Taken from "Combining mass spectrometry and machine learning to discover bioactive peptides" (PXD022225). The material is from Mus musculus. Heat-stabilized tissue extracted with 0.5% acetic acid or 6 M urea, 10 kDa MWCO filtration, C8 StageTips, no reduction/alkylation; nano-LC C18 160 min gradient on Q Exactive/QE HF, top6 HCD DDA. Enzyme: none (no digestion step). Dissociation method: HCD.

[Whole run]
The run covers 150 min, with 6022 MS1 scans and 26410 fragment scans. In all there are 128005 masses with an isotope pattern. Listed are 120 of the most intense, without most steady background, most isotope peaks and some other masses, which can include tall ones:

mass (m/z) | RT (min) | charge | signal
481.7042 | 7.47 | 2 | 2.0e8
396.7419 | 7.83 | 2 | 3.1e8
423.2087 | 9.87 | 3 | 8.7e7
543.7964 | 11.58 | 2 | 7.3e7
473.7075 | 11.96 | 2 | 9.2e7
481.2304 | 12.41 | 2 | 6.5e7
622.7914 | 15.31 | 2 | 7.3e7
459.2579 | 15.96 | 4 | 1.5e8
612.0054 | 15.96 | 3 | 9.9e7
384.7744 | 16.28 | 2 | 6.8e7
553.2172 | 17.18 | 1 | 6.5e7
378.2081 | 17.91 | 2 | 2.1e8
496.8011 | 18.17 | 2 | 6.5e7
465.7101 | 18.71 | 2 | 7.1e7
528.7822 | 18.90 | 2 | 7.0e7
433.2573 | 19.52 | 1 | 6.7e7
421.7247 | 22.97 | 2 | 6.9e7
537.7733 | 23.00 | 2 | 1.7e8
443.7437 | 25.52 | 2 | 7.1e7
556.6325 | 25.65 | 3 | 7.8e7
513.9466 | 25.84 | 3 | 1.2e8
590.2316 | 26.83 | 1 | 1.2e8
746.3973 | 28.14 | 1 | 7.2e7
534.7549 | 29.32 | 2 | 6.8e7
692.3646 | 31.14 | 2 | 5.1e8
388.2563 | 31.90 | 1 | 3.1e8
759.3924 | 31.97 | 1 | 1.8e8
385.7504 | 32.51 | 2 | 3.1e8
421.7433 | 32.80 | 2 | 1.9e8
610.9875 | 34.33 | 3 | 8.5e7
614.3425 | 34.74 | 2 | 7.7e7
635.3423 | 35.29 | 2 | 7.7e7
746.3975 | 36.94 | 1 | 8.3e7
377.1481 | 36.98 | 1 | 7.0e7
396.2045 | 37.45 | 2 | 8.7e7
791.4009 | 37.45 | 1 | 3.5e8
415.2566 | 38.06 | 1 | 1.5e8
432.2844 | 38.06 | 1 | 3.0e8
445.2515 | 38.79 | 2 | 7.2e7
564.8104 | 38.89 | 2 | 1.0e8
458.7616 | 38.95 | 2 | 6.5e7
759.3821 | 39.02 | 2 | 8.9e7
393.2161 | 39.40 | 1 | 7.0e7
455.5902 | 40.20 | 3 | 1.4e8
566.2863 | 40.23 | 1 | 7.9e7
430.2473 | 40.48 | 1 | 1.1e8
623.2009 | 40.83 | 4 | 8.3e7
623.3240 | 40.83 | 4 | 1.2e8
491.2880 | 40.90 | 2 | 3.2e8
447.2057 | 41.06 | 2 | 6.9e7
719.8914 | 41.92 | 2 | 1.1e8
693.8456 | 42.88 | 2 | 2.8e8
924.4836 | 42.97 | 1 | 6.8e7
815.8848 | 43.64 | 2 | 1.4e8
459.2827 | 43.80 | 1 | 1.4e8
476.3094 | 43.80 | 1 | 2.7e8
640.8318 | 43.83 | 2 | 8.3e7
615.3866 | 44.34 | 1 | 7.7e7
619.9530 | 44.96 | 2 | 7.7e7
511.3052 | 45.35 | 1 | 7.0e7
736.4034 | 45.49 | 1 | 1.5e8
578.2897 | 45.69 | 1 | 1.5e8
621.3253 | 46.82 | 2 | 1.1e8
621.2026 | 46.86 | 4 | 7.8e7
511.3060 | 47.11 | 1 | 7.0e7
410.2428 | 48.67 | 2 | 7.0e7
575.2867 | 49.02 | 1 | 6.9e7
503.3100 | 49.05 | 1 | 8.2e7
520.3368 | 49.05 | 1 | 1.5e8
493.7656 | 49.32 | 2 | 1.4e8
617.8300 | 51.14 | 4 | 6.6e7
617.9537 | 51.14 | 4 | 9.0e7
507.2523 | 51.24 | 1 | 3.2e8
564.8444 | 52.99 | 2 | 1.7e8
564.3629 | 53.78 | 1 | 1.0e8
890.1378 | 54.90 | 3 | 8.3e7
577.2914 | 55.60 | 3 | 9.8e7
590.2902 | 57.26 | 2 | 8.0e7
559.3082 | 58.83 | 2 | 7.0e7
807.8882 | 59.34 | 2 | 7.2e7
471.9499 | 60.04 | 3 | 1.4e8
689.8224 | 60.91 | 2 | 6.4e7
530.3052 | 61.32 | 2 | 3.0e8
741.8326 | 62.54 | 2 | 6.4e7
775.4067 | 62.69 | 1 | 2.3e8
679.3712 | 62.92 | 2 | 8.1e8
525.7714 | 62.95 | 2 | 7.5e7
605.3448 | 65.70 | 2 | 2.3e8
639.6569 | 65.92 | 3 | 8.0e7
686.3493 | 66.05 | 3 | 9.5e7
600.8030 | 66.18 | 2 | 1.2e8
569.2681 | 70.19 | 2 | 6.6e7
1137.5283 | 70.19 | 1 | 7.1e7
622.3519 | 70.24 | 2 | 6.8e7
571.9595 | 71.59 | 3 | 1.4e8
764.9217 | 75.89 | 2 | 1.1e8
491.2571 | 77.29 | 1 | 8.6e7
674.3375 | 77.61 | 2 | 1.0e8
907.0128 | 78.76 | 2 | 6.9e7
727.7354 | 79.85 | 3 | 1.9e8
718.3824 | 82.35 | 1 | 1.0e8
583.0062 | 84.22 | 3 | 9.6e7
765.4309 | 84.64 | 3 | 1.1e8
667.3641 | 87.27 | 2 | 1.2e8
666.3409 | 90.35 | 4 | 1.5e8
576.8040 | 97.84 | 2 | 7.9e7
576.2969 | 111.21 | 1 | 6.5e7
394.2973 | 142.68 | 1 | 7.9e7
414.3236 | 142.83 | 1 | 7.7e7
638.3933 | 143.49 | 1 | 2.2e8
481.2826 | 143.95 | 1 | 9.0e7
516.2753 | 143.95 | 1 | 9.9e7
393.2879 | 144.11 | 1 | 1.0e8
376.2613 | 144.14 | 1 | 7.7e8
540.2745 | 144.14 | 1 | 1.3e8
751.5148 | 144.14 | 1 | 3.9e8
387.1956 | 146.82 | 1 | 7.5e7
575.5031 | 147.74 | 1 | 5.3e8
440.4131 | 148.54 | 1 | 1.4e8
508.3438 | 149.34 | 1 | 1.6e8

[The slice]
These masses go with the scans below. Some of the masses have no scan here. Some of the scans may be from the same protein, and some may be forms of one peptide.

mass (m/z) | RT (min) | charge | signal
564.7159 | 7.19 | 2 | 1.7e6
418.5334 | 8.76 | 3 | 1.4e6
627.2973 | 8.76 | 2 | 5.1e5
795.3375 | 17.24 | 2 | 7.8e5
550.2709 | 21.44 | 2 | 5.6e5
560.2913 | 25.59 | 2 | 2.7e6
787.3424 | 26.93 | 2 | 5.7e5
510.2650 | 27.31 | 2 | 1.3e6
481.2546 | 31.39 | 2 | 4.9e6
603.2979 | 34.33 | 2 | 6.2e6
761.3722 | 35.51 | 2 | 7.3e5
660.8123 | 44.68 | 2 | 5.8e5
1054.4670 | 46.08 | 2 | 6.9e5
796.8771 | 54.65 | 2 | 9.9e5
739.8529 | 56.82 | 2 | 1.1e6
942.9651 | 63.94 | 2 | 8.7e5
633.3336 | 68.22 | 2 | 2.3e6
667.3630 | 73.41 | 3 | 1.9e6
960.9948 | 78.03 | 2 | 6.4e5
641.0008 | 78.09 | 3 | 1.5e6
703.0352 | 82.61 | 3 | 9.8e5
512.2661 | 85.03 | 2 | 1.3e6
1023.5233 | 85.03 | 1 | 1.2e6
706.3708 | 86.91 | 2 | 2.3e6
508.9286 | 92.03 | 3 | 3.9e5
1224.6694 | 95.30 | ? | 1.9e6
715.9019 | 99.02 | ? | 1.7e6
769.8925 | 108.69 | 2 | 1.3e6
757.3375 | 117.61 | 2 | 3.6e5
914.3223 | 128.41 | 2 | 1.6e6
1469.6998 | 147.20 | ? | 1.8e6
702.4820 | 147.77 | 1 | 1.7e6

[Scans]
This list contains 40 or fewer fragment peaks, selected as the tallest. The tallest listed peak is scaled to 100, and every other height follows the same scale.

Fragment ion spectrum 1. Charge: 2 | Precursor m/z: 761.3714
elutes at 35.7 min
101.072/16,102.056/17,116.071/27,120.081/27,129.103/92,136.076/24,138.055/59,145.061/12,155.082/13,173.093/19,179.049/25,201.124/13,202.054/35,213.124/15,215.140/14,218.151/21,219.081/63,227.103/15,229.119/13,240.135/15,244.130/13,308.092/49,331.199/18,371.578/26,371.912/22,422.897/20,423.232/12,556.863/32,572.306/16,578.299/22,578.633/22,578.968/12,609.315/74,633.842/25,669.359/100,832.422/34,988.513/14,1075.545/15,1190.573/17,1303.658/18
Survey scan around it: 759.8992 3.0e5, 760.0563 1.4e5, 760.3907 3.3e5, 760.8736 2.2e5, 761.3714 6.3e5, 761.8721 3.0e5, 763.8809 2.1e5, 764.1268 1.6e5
Annotated peaks:
| m/z | ion |
|---|---|
| 331.199 | y3 +PSK |
| 572.306 | y6 +PGS |
| 669.359 | y7 +P |
| 832.422 | y8 +Y |
| 988.513 | y10 +GV |
| 1075.545 | y11 +S |
| 1190.573 | y12 +D |
| 1303.658 | y13 +L |
| 219.081 | b2 +AM[Oxidation] |
| 129.103 | y1-H2O |
| 155.082 | b2-CH4SO |
| 244.130 | int. SGV |
| 136.076 | immonium Y |
Putative peptide: AM[Oxidation]LDSGVYPPGSPSK 99%
From: SNARE-associated protein Snapin (Snapin, Q9Z266)

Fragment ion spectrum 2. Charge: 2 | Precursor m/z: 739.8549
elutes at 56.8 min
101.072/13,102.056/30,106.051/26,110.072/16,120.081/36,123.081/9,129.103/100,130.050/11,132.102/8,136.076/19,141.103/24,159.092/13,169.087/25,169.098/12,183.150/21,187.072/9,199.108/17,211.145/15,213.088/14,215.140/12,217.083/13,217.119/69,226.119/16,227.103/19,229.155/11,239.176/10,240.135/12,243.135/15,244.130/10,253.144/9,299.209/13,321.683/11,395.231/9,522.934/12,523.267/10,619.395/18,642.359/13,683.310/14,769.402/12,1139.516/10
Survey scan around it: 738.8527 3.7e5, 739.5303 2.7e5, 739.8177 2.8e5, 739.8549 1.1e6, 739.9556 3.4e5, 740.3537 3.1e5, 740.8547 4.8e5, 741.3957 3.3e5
Annotated peaks:
| m/z | ion |
|---|---|
| 106.051 | y1 +S |
| 1139.516 | y9 |
| 683.310 | y11++ +PE |
| 211.145 | b2 +LP |
| 183.150 | a2 |
| 101.072 | immonium Q |
| 102.056 | immonium E |
| 120.081 | immonium F |
| 159.092 | immonium W |
Putative peptide: LPETFDAREQWS 90%
From: Cathepsin B (Ctsb, P10605)

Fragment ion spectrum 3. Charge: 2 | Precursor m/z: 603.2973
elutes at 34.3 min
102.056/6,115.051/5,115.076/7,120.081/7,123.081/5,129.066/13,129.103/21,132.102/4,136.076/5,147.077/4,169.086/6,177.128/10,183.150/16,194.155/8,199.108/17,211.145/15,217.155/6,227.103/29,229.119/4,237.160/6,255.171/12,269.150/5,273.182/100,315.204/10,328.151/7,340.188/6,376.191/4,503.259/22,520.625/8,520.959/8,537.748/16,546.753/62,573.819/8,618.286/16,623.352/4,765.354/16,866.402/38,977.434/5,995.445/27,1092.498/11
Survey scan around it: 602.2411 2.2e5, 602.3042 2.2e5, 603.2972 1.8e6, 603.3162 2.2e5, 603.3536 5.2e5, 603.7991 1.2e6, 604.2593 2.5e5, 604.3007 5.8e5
Relative to scan 2, this peptide measures about 273.12 Da lighter. Shared peaks include that scan's b2. Moved by the same mass, divided by the ion's charge: scan 2's y9 to 866.402 (y7 here), y11++ to 546.753 (y9++ here).
Annotated peaks:
| m/z | ion |
|---|---|
| 147.077 | y1 +Q |
| 503.259 | y4 +ARE |
| 618.286 | y5 +D |
| 765.354 | y6 +F |
| 866.402 | y7 +T |
| 995.445 | y8 +E |
| 1092.498 | y9 +P |
| 546.753 | y9++ |
| 211.145 | b2 +LP |
| 340.188 | b3 +E |
| 129.066 | y1-H2O |
| 977.434 | y8-H2O |
| 537.748 | y9-H2O++ |
| 183.150 | a2 |
| 199.108 | int. PE-CO |
| 227.103 | int. PE |
| 328.151 | int. PET |
| 102.056 | immonium E |
| 120.081 | immonium F |
Putative peptide: LPETFDAREQ 99%
From: Cathepsin B (Ctsb, P10605)

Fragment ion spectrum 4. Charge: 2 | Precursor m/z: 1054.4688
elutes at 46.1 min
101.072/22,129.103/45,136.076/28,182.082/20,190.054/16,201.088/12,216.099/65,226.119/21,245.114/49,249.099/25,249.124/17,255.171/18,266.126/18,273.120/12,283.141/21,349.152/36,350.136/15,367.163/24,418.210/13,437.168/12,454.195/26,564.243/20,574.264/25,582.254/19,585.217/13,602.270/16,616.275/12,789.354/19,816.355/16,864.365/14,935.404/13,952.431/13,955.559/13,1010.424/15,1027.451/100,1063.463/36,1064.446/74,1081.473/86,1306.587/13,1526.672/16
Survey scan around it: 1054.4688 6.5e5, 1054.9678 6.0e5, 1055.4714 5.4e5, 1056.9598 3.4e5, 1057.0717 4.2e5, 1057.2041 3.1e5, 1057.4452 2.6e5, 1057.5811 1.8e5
Annotated peaks:
| m/z | ion |
|---|---|
| 182.082 | y1 +Y |
| 367.163 | y3 +QG |
| 454.195 | y4 +S |
| 582.254 | y5 +Q |
| 1027.451 | y9 |
| 266.126 | b2 +QH |
| 952.431 | b9 |
| 1081.473 | b10 +E |
| 1306.587 | b12 +PQ |
| 1526.672 | b14 +GY |
| 349.152 | y3-H2O |
| 350.136 | y3-NH3 |
| 437.168 | y4-NH3 |
| 564.243 | y5-H2O |
| 1010.424 | y9-NH3 |
| 249.099 | b2-NH3 |
| 602.270 | b6-NH3 |
| 864.365 | b8-NH3 |
| 1063.463 | b10-H2O |
| 1064.446 | b10-NH3 |
| 101.072 | a1 |
| 201.088 | int. AE |
| 216.099 | int. QS |
| 226.119 | int. PQ |
| 273.120 | int. SQG |
| 283.141 | int. PAN |
| 574.264 | int. PQGYQ |
| 616.275 | int. PANAFD |
| 136.076 | immonium Y |
Putative peptide: QHPANAFDAEPQGYQSQGY 99%
From: Synaptogyrin-1 (Syngr1, O55100)

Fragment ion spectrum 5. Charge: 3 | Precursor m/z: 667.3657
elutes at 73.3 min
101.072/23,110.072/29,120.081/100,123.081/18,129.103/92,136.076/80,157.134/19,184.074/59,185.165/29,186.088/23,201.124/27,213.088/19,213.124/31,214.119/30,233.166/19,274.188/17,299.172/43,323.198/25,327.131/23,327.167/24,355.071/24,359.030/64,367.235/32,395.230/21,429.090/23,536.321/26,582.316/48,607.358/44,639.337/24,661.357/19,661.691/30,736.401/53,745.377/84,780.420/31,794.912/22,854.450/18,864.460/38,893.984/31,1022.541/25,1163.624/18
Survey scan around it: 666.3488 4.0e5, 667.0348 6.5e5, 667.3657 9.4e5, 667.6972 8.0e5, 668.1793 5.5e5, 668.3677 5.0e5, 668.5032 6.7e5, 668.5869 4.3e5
Annotated peaks:
| m/z | ion |
|---|---|
| 1163.624 | y10 |
| 582.316 | y10++ |
| 639.337 | y11++ +N |
| 745.377 | y13++ +PD |
| 794.912 | y14++ +V |
| 186.088 | b2 +QG |
| 299.172 | b3 +L |
| 395.230 | b4-NH3 |
| 101.072 | a1 |
| 661.357 | precursor-H2O+++ |
| 661.691 | precursor-NH3+++ |
| 327.131 | int. PDN |
| 120.081 | immonium F |
| 136.076 | immonium Y |
Putative peptide: QGLIVPDNPPYDKGAFRI 90%
From: Ubiquitin-conjugating enzyme E2 L3 (Ube2l3, P68037)

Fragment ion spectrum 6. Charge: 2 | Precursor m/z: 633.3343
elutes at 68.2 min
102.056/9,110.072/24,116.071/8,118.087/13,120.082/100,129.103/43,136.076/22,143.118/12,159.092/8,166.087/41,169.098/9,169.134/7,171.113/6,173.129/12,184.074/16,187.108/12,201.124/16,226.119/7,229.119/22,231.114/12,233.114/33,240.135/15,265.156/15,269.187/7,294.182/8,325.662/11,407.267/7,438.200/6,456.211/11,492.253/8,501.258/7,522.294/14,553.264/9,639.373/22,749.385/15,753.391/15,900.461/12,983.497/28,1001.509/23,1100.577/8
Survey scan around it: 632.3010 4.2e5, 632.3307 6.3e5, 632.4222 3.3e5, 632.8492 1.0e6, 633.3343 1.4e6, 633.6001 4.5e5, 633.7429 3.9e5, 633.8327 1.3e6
Annotated peaks:
| m/z | ion |
|---|---|
| 166.087 | y1 +F |
| 265.156 | y2 +V |
| 753.391 | b8 |
| 900.461 | b9 +F |
| 1001.509 | b10 +T |
| 501.258 | b10++ |
| 1100.577 | b11 +V |
| 226.119 | b2-NH3 |
| 983.497 | b10-H2O |
| 492.253 | b10-H2O++ |
| 102.056 | immonium E |
| 120.082 | immonium F |
Putative peptide: KNGPVEGAFTVF 90%
From: Cathepsin B (Ctsb, P10605)

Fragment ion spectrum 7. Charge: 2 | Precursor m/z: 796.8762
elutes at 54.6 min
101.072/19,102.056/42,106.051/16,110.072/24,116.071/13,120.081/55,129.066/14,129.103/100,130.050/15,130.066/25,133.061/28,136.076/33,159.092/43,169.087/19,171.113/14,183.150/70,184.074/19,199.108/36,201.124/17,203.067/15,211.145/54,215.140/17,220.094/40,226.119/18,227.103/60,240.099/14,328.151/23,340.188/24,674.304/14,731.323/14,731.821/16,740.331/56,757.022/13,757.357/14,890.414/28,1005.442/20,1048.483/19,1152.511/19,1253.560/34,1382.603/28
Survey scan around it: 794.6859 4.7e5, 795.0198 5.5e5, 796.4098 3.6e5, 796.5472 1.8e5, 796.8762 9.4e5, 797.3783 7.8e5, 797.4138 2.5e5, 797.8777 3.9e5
Against scan 2, this peptide measures about 114.04 Da heavier. The peaks in common include that scan's b2. Shifted by that mass, divided by the ion's charge: scan 2's y1 to 220.094 (y2 here), y9 to 1253.560 (y10 here), y11++ to 740.331 (y12++ here).
Annotated peaks:
| m/z | ion |
|---|---|
| 133.061 | y1 +N |
| 220.094 | y2 +S |
| 890.414 | y7 |
| 1005.442 | y8 +D |
| 1152.511 | y9 +F |
| 1253.560 | y10 +T |
| 1382.603 | y11 +E |
| 740.331 | y12++ +P |
| 211.145 | b2 +LP |
| 340.188 | b3 +E |
| 203.067 | y2-NH3 |
| 731.323 | y12-H2O++ |
| 731.821 | y12-NH3++ |
| 183.150 | a2 |
| 199.108 | int. PE-CO |
| 227.103 | int. PE |
| 328.151 | int. PET |
| 101.072 | immonium Q |
| 102.056 | immonium E |
| 120.081 | immonium F |
| 159.092 | immonium W |
Putative peptide: LPETFDAREQWSN 98%
From: Cathepsin B (Ctsb, P10605)

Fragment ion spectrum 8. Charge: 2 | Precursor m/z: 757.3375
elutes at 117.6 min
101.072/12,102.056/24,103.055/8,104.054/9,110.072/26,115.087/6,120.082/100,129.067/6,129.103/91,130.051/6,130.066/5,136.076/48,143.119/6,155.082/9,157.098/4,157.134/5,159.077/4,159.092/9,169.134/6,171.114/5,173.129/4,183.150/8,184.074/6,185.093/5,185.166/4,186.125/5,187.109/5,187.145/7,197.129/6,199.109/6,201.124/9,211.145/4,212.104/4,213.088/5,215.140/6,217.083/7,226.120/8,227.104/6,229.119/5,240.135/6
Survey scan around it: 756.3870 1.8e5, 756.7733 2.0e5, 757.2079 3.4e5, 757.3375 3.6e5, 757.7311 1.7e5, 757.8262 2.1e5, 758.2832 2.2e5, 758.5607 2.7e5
Annotated peaks: no assignments
Putative peptide: not identified

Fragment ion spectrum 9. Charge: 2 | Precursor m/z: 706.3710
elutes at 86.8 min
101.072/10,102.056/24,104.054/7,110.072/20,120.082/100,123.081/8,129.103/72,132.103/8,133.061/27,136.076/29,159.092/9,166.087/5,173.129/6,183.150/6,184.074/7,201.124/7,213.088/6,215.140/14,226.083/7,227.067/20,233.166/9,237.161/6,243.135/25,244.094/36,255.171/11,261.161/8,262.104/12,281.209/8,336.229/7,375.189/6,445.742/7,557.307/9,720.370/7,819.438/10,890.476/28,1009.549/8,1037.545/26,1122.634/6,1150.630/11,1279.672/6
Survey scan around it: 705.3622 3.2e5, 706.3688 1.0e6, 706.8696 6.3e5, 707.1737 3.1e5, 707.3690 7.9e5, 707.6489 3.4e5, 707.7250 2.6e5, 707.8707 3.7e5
Annotated peaks:
| m/z | ion |
|---|---|
| 133.061 | y1 +N |
| 262.104 | y2 +E |
| 375.189 | y3 +L |
| 557.307 | b5 |
| 720.370 | b6 +Y |
| 819.438 | b7 +V |
| 890.476 | b8 +A |
| 445.742 | b8++ |
| 1037.545 | b9 +F |
| 1150.630 | b10 +L |
| 1279.672 | b11 +E |
| 244.094 | y2-H2O |
| 1009.549 | a9 |
| 1122.634 | a10 |
| 215.140 | int. LT |
| 233.166 | int. FL-CO |
| 243.135 | int. LE |
| 261.161 | int. FL |
| 102.056 | immonium E |
| 120.082 | immonium F |
| 136.076 | immonium Y |
Putative peptide: ARLTDYVAFLEN 99%
From: COP9 signalosome complex subunit 8 (Cops8, Q8VBV7)

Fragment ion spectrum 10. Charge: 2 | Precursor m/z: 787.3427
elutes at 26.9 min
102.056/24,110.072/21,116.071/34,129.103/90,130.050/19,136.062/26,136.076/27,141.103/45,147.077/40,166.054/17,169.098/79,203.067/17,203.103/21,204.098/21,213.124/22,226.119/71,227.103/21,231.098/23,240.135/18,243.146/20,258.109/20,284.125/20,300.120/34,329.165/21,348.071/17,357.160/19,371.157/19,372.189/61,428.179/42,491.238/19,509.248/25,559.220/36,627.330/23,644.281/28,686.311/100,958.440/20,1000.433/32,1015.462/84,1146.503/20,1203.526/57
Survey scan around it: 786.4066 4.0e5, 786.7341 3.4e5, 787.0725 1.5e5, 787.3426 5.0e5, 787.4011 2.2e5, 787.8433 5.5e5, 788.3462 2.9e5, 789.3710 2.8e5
Annotated peaks:
| m/z | ion |
|---|---|
| 204.098 | y2 +NA |
| 372.189 | y4 +PA |
| 509.248 | y5 +H |
| 958.440 | y9 |
| 1015.462 | y10 +G |
| 1146.503 | y11 +M |
| 1203.526 | y12 +G |
| 686.311 | y14++ +PA |
| 203.067 | b2 +SD |
| 300.120 | b3 +P |
| 371.157 | b4 +A |
| 428.179 | b5 +G |
| 559.220 | b6 +M |
| 258.109 | y3-NH3 |
| 141.103 | int. PA-CO |
| 169.098 | int. PA |
| 226.119 | int. PAG |
| 284.125 | int. DPA |
| 357.160 | int. PAGM |
| 110.072 | immonium H |
| 136.076 | immonium Y |
Putative peptide: SDPAGMGGTYQHPANA 99%
From: Synaptogyrin-1 (Syngr1, O55100)

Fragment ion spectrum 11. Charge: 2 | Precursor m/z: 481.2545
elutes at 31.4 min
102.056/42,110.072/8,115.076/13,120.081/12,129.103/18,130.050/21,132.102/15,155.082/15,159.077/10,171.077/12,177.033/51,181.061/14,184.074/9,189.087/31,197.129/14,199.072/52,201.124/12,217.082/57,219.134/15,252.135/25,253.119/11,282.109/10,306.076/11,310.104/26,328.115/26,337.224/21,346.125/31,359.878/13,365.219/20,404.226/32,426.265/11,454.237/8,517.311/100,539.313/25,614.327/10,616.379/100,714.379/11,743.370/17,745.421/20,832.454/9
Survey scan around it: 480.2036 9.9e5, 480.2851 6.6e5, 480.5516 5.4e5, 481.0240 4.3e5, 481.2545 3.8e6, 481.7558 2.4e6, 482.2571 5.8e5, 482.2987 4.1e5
Annotated peaks:
| m/z | ion |
|---|---|
| 404.226 | y4 |
| 517.311 | y5 +I |
| 616.379 | y6 +V |
| 745.421 | y7 +E |
| 832.454 | y8 +S |
| 130.050 | b1 +[Acetyl]-S |
| 217.082 | b2 +S |
| 346.125 | b3 +E |
| 714.379 | b6 +VIR |
| 199.072 | b2-H2O |
| 328.115 | b3-H2O |
| 102.056 | a1 |
| 189.087 | a2 |
| 159.077 | int. GT |
Putative peptide: [Acetyl]-SSEVIRGTA 80%; or ESEVLRTQ 15%
The fragments do not clearly separate these candidates.
From: Asparagine--tRNA ligase, cytoplasmic (Nars1, Q8BP47), if the peptide is right

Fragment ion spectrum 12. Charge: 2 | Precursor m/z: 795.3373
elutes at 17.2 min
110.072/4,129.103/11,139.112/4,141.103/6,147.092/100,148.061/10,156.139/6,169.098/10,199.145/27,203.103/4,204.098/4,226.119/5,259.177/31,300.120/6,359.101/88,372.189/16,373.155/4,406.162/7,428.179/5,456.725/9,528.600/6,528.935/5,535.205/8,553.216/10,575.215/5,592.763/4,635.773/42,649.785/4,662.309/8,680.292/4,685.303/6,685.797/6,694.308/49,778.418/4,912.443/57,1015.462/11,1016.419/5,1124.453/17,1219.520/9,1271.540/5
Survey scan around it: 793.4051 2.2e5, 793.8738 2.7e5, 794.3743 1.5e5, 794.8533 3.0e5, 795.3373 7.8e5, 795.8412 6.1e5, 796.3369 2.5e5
Against scan 10, the neutral mass is about 15.99 Da heavier. Recurring here: that scan's b3, b5, y2, y4 and y10. Moved by the same mass, divided by the ion's charge: scan 10's b6 to 575.215, y12 to 1219.520, y14++ to 694.308.
Annotated peaks:
| m/z | ion |
|---|---|
| 204.098 | y2 +NA |
| 372.189 | y4 +PA |
| 1015.462 | y10 |
| 1219.520 | y12 +GM[Oxidation] |
| 694.308 | y14++ +PA |
| 300.120 | b3 +SDP |
| 428.179 | b5 +AG |
| 575.215 | b6 +M[Oxidation] |
| 662.309 | y14-CH4SO++ |
| 685.303 | y14-H2O++ |
| 685.797 | y14-NH3++ |
| 110.072 | immonium H |
Putative peptide: SDPAGM[Oxidation]GGTYQHPANA 90%
From: Synaptogyrin-1 (Syngr1, O55100)

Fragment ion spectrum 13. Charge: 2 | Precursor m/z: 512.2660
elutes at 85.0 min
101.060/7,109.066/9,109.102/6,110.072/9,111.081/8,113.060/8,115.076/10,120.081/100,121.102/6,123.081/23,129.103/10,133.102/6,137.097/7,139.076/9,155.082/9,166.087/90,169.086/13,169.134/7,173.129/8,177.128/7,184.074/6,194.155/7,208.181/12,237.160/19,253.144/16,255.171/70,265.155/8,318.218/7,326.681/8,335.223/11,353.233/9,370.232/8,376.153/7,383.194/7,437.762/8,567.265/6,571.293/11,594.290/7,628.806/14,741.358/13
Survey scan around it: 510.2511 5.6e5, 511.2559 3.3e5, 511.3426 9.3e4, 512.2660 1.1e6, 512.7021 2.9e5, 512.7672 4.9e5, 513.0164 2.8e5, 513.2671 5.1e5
Annotated peaks:
| m/z | ion |
|---|---|
| 166.087 | y1 +F |
| 265.155 | y2 +V |
| 155.082 | b2 +GP |
| 383.194 | b4 +VE |
| 741.358 | b8-H2O |
| 120.081 | immonium F |
Putative peptide: GPVEGAFTVF 85%
From: Cathepsin B (Ctsb, P10605)

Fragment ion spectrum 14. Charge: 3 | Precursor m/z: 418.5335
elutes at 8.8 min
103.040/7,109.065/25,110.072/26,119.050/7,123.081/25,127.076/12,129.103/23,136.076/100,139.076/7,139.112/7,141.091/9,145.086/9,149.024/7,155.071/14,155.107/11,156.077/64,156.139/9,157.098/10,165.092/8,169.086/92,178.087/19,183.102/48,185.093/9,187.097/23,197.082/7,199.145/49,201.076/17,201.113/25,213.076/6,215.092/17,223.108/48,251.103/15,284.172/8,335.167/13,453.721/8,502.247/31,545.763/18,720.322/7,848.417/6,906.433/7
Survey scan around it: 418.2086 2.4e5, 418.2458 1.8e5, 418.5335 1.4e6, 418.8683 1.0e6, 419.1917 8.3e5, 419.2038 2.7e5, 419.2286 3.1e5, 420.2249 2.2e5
Annotated peaks:
| m/z | ion |
|---|---|
| 156.077 | y1 +H |
| 284.172 | y2 +K |
| 906.433 | y7 |
| 453.721 | y7++ |
| 502.247 | y8++ +P |
| 335.167 | y8+++ |
| 545.763 | y9++ +S |
| 251.103 | b2 +YS |
| 223.108 | a2 |
| 720.322 | int. PSYKED |
| 110.072 | immonium H |
| 136.076 | immonium Y |
Putative peptide: YSPSYKEDKH 99%
From: Cathepsin B (Ctsb, P10605)

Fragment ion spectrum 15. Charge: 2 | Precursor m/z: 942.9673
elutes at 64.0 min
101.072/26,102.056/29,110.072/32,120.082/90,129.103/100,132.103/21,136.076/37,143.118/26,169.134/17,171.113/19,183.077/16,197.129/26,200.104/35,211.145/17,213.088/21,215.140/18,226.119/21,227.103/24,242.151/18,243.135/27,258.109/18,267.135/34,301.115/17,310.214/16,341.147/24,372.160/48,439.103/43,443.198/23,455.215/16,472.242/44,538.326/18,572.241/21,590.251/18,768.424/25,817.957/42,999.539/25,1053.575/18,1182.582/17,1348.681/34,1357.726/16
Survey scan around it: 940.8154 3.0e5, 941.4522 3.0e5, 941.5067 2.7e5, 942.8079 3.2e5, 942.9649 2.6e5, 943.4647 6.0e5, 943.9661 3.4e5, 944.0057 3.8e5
Annotated peaks:
| m/z | ion |
|---|---|
| 267.135 | y2 +FT |
| 1182.582 | y11 |
| 243.135 | b2 +EI |
| 590.251 | b5 +M[Oxidation]AE |
| 372.160 | b3-H2O |
| 443.198 | b4-H2O |
| 572.241 | b5-H2O |
| 102.056 | a1 |
| 215.140 | a2 |
| 258.109 | int. EGA |
| 120.082 | immonium F |
| 136.076 | immonium Y |
Putative peptide: EIM[Oxidation]AEIYKNGPVEGAFT 90%
From: Cathepsin B (Ctsb, P10605)

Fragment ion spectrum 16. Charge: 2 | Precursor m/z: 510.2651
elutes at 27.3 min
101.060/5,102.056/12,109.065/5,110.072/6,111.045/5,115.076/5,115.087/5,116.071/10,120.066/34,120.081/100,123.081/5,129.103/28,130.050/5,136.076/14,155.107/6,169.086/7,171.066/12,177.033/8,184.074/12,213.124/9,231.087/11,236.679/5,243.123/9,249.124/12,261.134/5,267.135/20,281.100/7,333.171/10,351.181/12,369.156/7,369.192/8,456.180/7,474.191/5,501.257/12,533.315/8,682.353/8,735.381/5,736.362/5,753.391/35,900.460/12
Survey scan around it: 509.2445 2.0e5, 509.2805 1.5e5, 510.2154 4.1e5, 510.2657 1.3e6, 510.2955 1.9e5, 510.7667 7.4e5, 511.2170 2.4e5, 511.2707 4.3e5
Annotated peaks:
| m/z | ion |
|---|---|
| 120.066 | y1 +T |
| 267.135 | y2 +F |
| 682.353 | b7 |
| 753.391 | b8 +A |
| 900.460 | b9 +F |
| 102.056 | y1-H2O |
| 249.124 | y2-H2O |
| 333.171 | b7-NH3++ |
| 735.381 | b8-H2O |
| 736.362 | b8-NH3 |
| 501.257 | precursor-H2O++ |
| 120.081 | immonium F |
Putative peptide: KNGPVEGAFT 90%
From: Cathepsin B (Ctsb, P10605)

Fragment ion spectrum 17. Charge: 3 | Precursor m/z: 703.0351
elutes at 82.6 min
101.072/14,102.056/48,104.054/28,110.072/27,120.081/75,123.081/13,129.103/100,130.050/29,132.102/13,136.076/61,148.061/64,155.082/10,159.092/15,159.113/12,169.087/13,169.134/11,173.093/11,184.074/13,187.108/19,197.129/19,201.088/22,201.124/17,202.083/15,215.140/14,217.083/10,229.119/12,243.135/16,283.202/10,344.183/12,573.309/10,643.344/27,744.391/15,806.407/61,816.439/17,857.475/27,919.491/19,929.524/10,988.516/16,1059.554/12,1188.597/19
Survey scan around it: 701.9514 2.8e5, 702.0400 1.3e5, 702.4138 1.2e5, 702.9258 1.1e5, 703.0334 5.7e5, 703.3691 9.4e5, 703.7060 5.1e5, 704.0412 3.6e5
Annotated peaks:
| m/z | ion |
|---|---|
| 148.061 | y1 +E |
| 344.183 | y3 +PV |
| 643.344 | y6 +KNG |
| 806.407 | y7 +Y |
| 919.491 | y8 +I |
| 187.108 | b2 +VS |
| 744.391 | b7 |
| 857.475 | b8 +I |
| 988.516 | b9 +M |
| 1059.554 | b10 +A |
| 1188.597 | b11 +E |
| 130.050 | y1-H2O |
| 229.119 | y2-H2O |
| 159.113 | a2 |
| 155.082 | int. GP |
| 169.134 | int. PV-CO |
| 173.093 | int. AE-CO |
| 184.074 | int. SN-H2O |
| 197.129 | int. PV |
| 201.088 | int. AE |
| 202.083 | int. SN |
| 215.140 | int. EI-CO |
| 243.135 | int. EI |
| 102.056 | immonium E |
| 104.054 | immonium M |
| 136.076 | immonium Y |
Putative peptide: VSNSVKEIMAEIYKNGPVE 99%
From: Cathepsin B (Ctsb, P10605)

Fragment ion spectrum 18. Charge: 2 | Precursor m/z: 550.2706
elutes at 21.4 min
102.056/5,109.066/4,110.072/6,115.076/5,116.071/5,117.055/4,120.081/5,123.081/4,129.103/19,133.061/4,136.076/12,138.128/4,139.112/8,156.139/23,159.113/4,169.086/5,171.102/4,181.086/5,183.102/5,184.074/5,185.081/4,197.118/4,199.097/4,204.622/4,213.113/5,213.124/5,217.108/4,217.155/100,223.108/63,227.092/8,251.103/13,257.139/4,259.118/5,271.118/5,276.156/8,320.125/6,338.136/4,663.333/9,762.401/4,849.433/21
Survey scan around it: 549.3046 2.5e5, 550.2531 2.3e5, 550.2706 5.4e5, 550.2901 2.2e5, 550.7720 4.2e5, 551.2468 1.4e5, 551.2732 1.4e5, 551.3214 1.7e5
Annotated peaks:
| m/z | ion |
|---|---|
| 276.156 | y2 +KE |
| 663.333 | y6 |
| 762.401 | y7 +V |
| 849.433 | y8 +S |
| 251.103 | b2 +SY |
| 338.136 | b3 +S |
| 320.125 | b3-H2O |
| 223.108 | a2 |
| 102.056 | immonium E |
| 136.076 | immonium Y |
Putative peptide: SYSVSNSVKE 90%
From: Cathepsin B (Ctsb, P10605)

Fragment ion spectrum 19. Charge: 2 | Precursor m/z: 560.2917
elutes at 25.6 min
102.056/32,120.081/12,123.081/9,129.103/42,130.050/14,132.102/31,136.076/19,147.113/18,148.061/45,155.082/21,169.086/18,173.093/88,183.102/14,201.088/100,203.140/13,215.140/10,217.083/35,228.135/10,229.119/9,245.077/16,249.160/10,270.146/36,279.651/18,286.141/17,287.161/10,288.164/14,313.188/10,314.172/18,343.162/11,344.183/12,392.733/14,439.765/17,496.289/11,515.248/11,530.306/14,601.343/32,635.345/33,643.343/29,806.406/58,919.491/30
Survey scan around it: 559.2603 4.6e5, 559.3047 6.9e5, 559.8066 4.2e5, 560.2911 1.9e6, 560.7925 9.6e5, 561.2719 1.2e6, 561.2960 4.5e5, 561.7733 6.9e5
Against scan 17, the neutral mass is about 987.51 Da lighter. Shared peaks include scan 17's y1, y3, y6, y7 and y8. Shifted by that mass: scan 17's b11 to 201.088 (b2 here).
Annotated peaks:
| m/z | ion |
|---|---|
| 148.061 | y1 +E |
| 344.183 | y3 +PV |
| 515.248 | y5 +NG |
| 643.343 | y6 +K |
| 806.406 | y7 +Y |
| 919.491 | y8 +I |
| 201.088 | b2 +AE |
| 314.172 | b3 +I |
| 130.050 | y1-H2O |
| 229.119 | y2-H2O |
| 173.093 | a2 |
| 155.082 | int. GP |
| 102.056 | immonium E |
| 136.076 | immonium Y |
Putative peptide: AEIYKNGPVE 99%
From: Cathepsin B (Ctsb, P10605)

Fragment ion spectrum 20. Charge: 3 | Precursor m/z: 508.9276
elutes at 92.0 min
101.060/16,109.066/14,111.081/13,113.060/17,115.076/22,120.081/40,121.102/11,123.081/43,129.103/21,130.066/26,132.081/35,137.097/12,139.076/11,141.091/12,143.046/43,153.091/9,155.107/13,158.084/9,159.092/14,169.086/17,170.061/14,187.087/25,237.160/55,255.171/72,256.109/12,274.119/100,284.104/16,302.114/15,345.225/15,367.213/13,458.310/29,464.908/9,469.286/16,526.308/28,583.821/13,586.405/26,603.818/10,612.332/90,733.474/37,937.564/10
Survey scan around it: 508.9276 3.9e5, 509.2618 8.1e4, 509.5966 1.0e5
Annotated peaks:
| m/z | ion |
|---|---|
| 345.225 | y3 +LRG |
| 458.310 | y4 +I |
| 586.405 | y5 +K |
| 733.474 | y6 +F |
| 937.564 | y8 +GF |
| 469.286 | y8++ |
| 526.308 | y9++ +N |
| 583.821 | y10++ +D |
| 612.332 | y11++ +G |
| 302.114 | b2 +DW |
| 603.818 | y11-NH3++ |
| 284.104 | b2-H2O |
| 274.119 | a2 |
| 120.081 | immonium F |
| 159.092 | immonium W |
Putative peptide: DWGDNGFFKILRG 99%
From: Cathepsin B (Ctsb, P10605)

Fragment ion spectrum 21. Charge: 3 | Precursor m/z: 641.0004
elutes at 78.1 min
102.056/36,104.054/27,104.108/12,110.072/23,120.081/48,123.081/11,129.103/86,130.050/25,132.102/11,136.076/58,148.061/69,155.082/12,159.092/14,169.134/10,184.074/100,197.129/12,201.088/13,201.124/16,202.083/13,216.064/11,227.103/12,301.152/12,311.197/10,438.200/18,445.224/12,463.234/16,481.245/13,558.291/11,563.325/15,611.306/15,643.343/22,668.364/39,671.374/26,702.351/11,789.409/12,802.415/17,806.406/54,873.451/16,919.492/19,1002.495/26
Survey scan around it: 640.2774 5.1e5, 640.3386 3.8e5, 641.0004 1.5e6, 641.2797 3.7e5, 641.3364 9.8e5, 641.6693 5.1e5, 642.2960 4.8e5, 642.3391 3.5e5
Against scan 17, the neutral mass is about 186.10 Da lighter. The peaks in common include scan 17's y1, y6, y7 and y8. Shifted by that mass: scan 17's b7 to 558.291 (b5 here), b8 to 671.374 (b6 here), b9 to 802.415 (b7 here), b10 to 873.451 (b8 here), b11 to 1002.495 (b9 here).
Annotated peaks:
| m/z | ion |
|---|---|
| 148.061 | y1 +E |
| 643.343 | y6 |
| 806.406 | y7 +Y |
| 919.492 | y8 +I |
| 202.083 | b2 +NS |
| 301.152 | b3 +V |
| 558.291 | b5 +KE |
| 671.374 | b6 +I |
| 802.415 | b7 +M |
| 873.451 | b8 +A |
| 1002.495 | b9 +E |
| 789.409 | b14++ |
| 130.050 | y1-H2O |
| 184.074 | b2-H2O |
| 155.082 | int. GP |
| 169.134 | int. PV-CO |
| 197.129 | int. PV |
| 201.088 | int. AE |
| 463.234 | int. YKNG |
| 102.056 | immonium E |
| 104.054 | immonium M |
| 136.076 | immonium Y |
Putative peptide: NSVKEIMAEIYKNGPVE 99%
From: Cathepsin B (Ctsb, P10605)

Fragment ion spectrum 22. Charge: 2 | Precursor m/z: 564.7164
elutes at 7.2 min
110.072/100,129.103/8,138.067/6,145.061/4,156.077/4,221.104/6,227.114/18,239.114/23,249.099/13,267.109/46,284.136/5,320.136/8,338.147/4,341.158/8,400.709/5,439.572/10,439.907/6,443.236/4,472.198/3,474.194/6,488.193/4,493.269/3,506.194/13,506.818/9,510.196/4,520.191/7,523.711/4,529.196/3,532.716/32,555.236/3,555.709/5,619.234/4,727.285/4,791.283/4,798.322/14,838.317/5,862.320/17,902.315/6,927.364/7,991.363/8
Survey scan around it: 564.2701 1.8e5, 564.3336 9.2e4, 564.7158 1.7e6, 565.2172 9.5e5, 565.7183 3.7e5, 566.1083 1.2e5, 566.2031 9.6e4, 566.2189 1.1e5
Annotated peaks:
| m/z | ion |
|---|---|
| 227.114 | y2 +HA |
| 284.136 | y3 +G |
| 341.158 | y4 +G |
| 472.198 | y5 +M |
| 619.234 | y6 +M[Oxidation] |
| 791.283 | y8 +GD |
| 862.320 | y9 +A |
| 991.363 | y10 +E |
| 267.109 | b2 +HE |
| 338.147 | b3 +A |
| 510.196 | b5 +GD |
| 902.315 | b9 |
| 520.191 | b10++ +H |
| 555.236 | y6-CH4SO |
| 727.285 | y8-CH4SO |
| 798.322 | y9-CH4SO |
| 927.364 | y10-CH4SO |
| 249.099 | b2-H2O |
| 320.136 | b3-H2O |
| 838.317 | b9-CH4SO |
| 239.114 | a2 |
| 532.716 | precursor-CH4SO++ |
| 555.709 | precursor-H2O++ |
| 110.072 | immonium H |
Putative peptide: HEAGDM[Oxidation]MGGHA 60%; or HEAGDMM[Oxidation]GGHA 40%
Positional isomers that this scan does not fully resolve.
From: Cathepsin B (Ctsb, P10605)

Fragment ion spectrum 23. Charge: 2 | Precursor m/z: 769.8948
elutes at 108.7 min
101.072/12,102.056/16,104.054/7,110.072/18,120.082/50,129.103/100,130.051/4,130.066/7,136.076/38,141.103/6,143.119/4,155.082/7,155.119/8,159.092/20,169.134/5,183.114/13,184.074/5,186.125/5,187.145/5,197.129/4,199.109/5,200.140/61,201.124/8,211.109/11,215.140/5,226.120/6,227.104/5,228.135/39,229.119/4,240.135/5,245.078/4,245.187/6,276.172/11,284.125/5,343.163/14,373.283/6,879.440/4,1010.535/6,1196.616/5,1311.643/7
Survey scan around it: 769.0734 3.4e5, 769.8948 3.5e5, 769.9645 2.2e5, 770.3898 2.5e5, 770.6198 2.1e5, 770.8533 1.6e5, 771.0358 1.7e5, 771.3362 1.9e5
Annotated peaks:
| m/z | ion |
|---|---|
| 245.187 | y2 +IL |
| 373.283 | y3 +K |
| 1010.535 | y9 |
| 1196.616 | y10 +W |
| 1311.643 | y11 +D |
| 228.135 | b2 +NL |
| 343.163 | b3 +D |
| 211.109 | b2-NH3 |
| 200.140 | a2 |
| 201.124 | int. LD-CO |
| 229.119 | int. LD |
| 276.172 | int. FK |
| 120.082 | immonium F |
| 159.092 | immonium W |
Putative peptide: NLDWGDNGFFKIL 90%
From: Cathepsin B (Ctsb, P10605)

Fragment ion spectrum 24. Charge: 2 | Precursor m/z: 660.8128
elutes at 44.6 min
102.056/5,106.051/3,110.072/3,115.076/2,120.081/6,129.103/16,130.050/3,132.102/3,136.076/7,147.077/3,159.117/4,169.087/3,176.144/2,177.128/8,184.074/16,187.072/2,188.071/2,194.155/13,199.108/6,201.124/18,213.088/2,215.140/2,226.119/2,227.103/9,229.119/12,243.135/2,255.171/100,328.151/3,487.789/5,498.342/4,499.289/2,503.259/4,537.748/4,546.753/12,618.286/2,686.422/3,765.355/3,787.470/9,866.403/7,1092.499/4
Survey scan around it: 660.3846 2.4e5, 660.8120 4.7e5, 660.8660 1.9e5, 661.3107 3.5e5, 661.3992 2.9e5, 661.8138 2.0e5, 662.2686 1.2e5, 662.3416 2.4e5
Compared with scan 3, the neutral mass is about 115.03 Da heavier. The peaks in common include scan 3's y1, y4, y5, y6, y7, y9 and y9++.
Annotated peaks:
| m/z | ion |
|---|---|
| 147.077 | y1 +Q |
| 503.259 | y4 +ARE |
| 618.286 | y5 +D |
| 765.355 | y6 +F |
| 866.403 | y7 +T |
| 1092.499 | y9 +PE |
| 546.753 | y9++ |
| 229.119 | b2 +DL |
| 130.050 | y1-NH3 |
| 537.748 | y9-H2O++ |
| 201.124 | a2 |
| 328.151 | int. PET |
| 102.056 | immonium E |
| 120.081 | immonium F |
Putative peptide: DLPETFDAREQ 99%
From: Cathepsin B (Ctsb, P10605)

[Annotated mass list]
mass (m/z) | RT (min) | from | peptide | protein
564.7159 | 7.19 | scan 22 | HEAGDM[Oxidation]MGGHA (site uncertain) | Ctsb
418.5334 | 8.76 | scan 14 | YSPSYKEDKH | Ctsb
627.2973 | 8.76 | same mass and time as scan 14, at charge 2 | YSPSYKEDKH | Ctsb
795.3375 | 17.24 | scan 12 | SDPAGM[Oxidation]GGTYQHPANA | Syngr1
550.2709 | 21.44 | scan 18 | SYSVSNSVKE | Ctsb
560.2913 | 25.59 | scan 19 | AEIYKNGPVE | Ctsb
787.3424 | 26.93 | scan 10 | SDPAGMGGTYQHPANA | Syngr1
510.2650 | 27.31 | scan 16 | KNGPVEGAFT | Ctsb
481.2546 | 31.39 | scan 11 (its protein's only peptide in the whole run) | [Acetyl]-SSEVIRGTA (uncertain) | Nars1, if the peptide is right (rests on one peptide)
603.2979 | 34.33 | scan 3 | LPETFDAREQ | Ctsb
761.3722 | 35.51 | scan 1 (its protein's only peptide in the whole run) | AM[Oxidation]LDSGVYPPGSPSK | Snapin (rests on one peptide)
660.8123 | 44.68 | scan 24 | DLPETFDAREQ | Ctsb
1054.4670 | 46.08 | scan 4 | QHPANAFDAEPQGYQSQGY | Syngr1
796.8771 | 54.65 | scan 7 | LPETFDAREQWSN | Ctsb
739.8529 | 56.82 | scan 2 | LPETFDAREQWS | Ctsb
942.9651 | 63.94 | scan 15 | EIM[Oxidation]AEIYKNGPVEGAFT | Ctsb
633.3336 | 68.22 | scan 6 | KNGPVEGAFTVF | Ctsb
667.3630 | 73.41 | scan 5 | QGLIVPDNPPYDKGAFRI | Ube2l3
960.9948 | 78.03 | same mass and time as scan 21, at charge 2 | NSVKEIMAEIYKNGPVE | Ctsb
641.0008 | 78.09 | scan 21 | NSVKEIMAEIYKNGPVE | Ctsb
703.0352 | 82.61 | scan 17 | VSNSVKEIMAEIYKNGPVE | Ctsb
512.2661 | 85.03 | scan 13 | GPVEGAFTVF | Ctsb
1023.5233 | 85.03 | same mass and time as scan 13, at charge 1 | GPVEGAFTVF | Ctsb
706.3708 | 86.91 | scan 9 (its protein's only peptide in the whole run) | ARLTDYVAFLEN | Cops8 (rests on one peptide)
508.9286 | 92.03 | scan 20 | DWGDNGFFKILRG | Ctsb
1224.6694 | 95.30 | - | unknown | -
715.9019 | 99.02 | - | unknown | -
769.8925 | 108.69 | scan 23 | NLDWGDNGFFKIL | Ctsb
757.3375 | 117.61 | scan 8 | unknown | -
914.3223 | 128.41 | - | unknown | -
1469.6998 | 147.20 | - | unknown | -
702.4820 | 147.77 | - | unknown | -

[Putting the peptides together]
- Scans 2, 3, 6, 7, 13, 14, 15, 16, 17, 18, 19, 20, 21, 22, 23 and 24: 16 peptides of Cathepsin B (Ctsb, P10605). These scans cover residues 79-92, 215-224, 229-256, 269-279 and 301-315 of its 339 residues.
- Scans 4, 10 and 12: 2 peptides of Synaptogyrin-1 (Syngr1, O55100). These scans cover residues 206-234 of its 234 residues.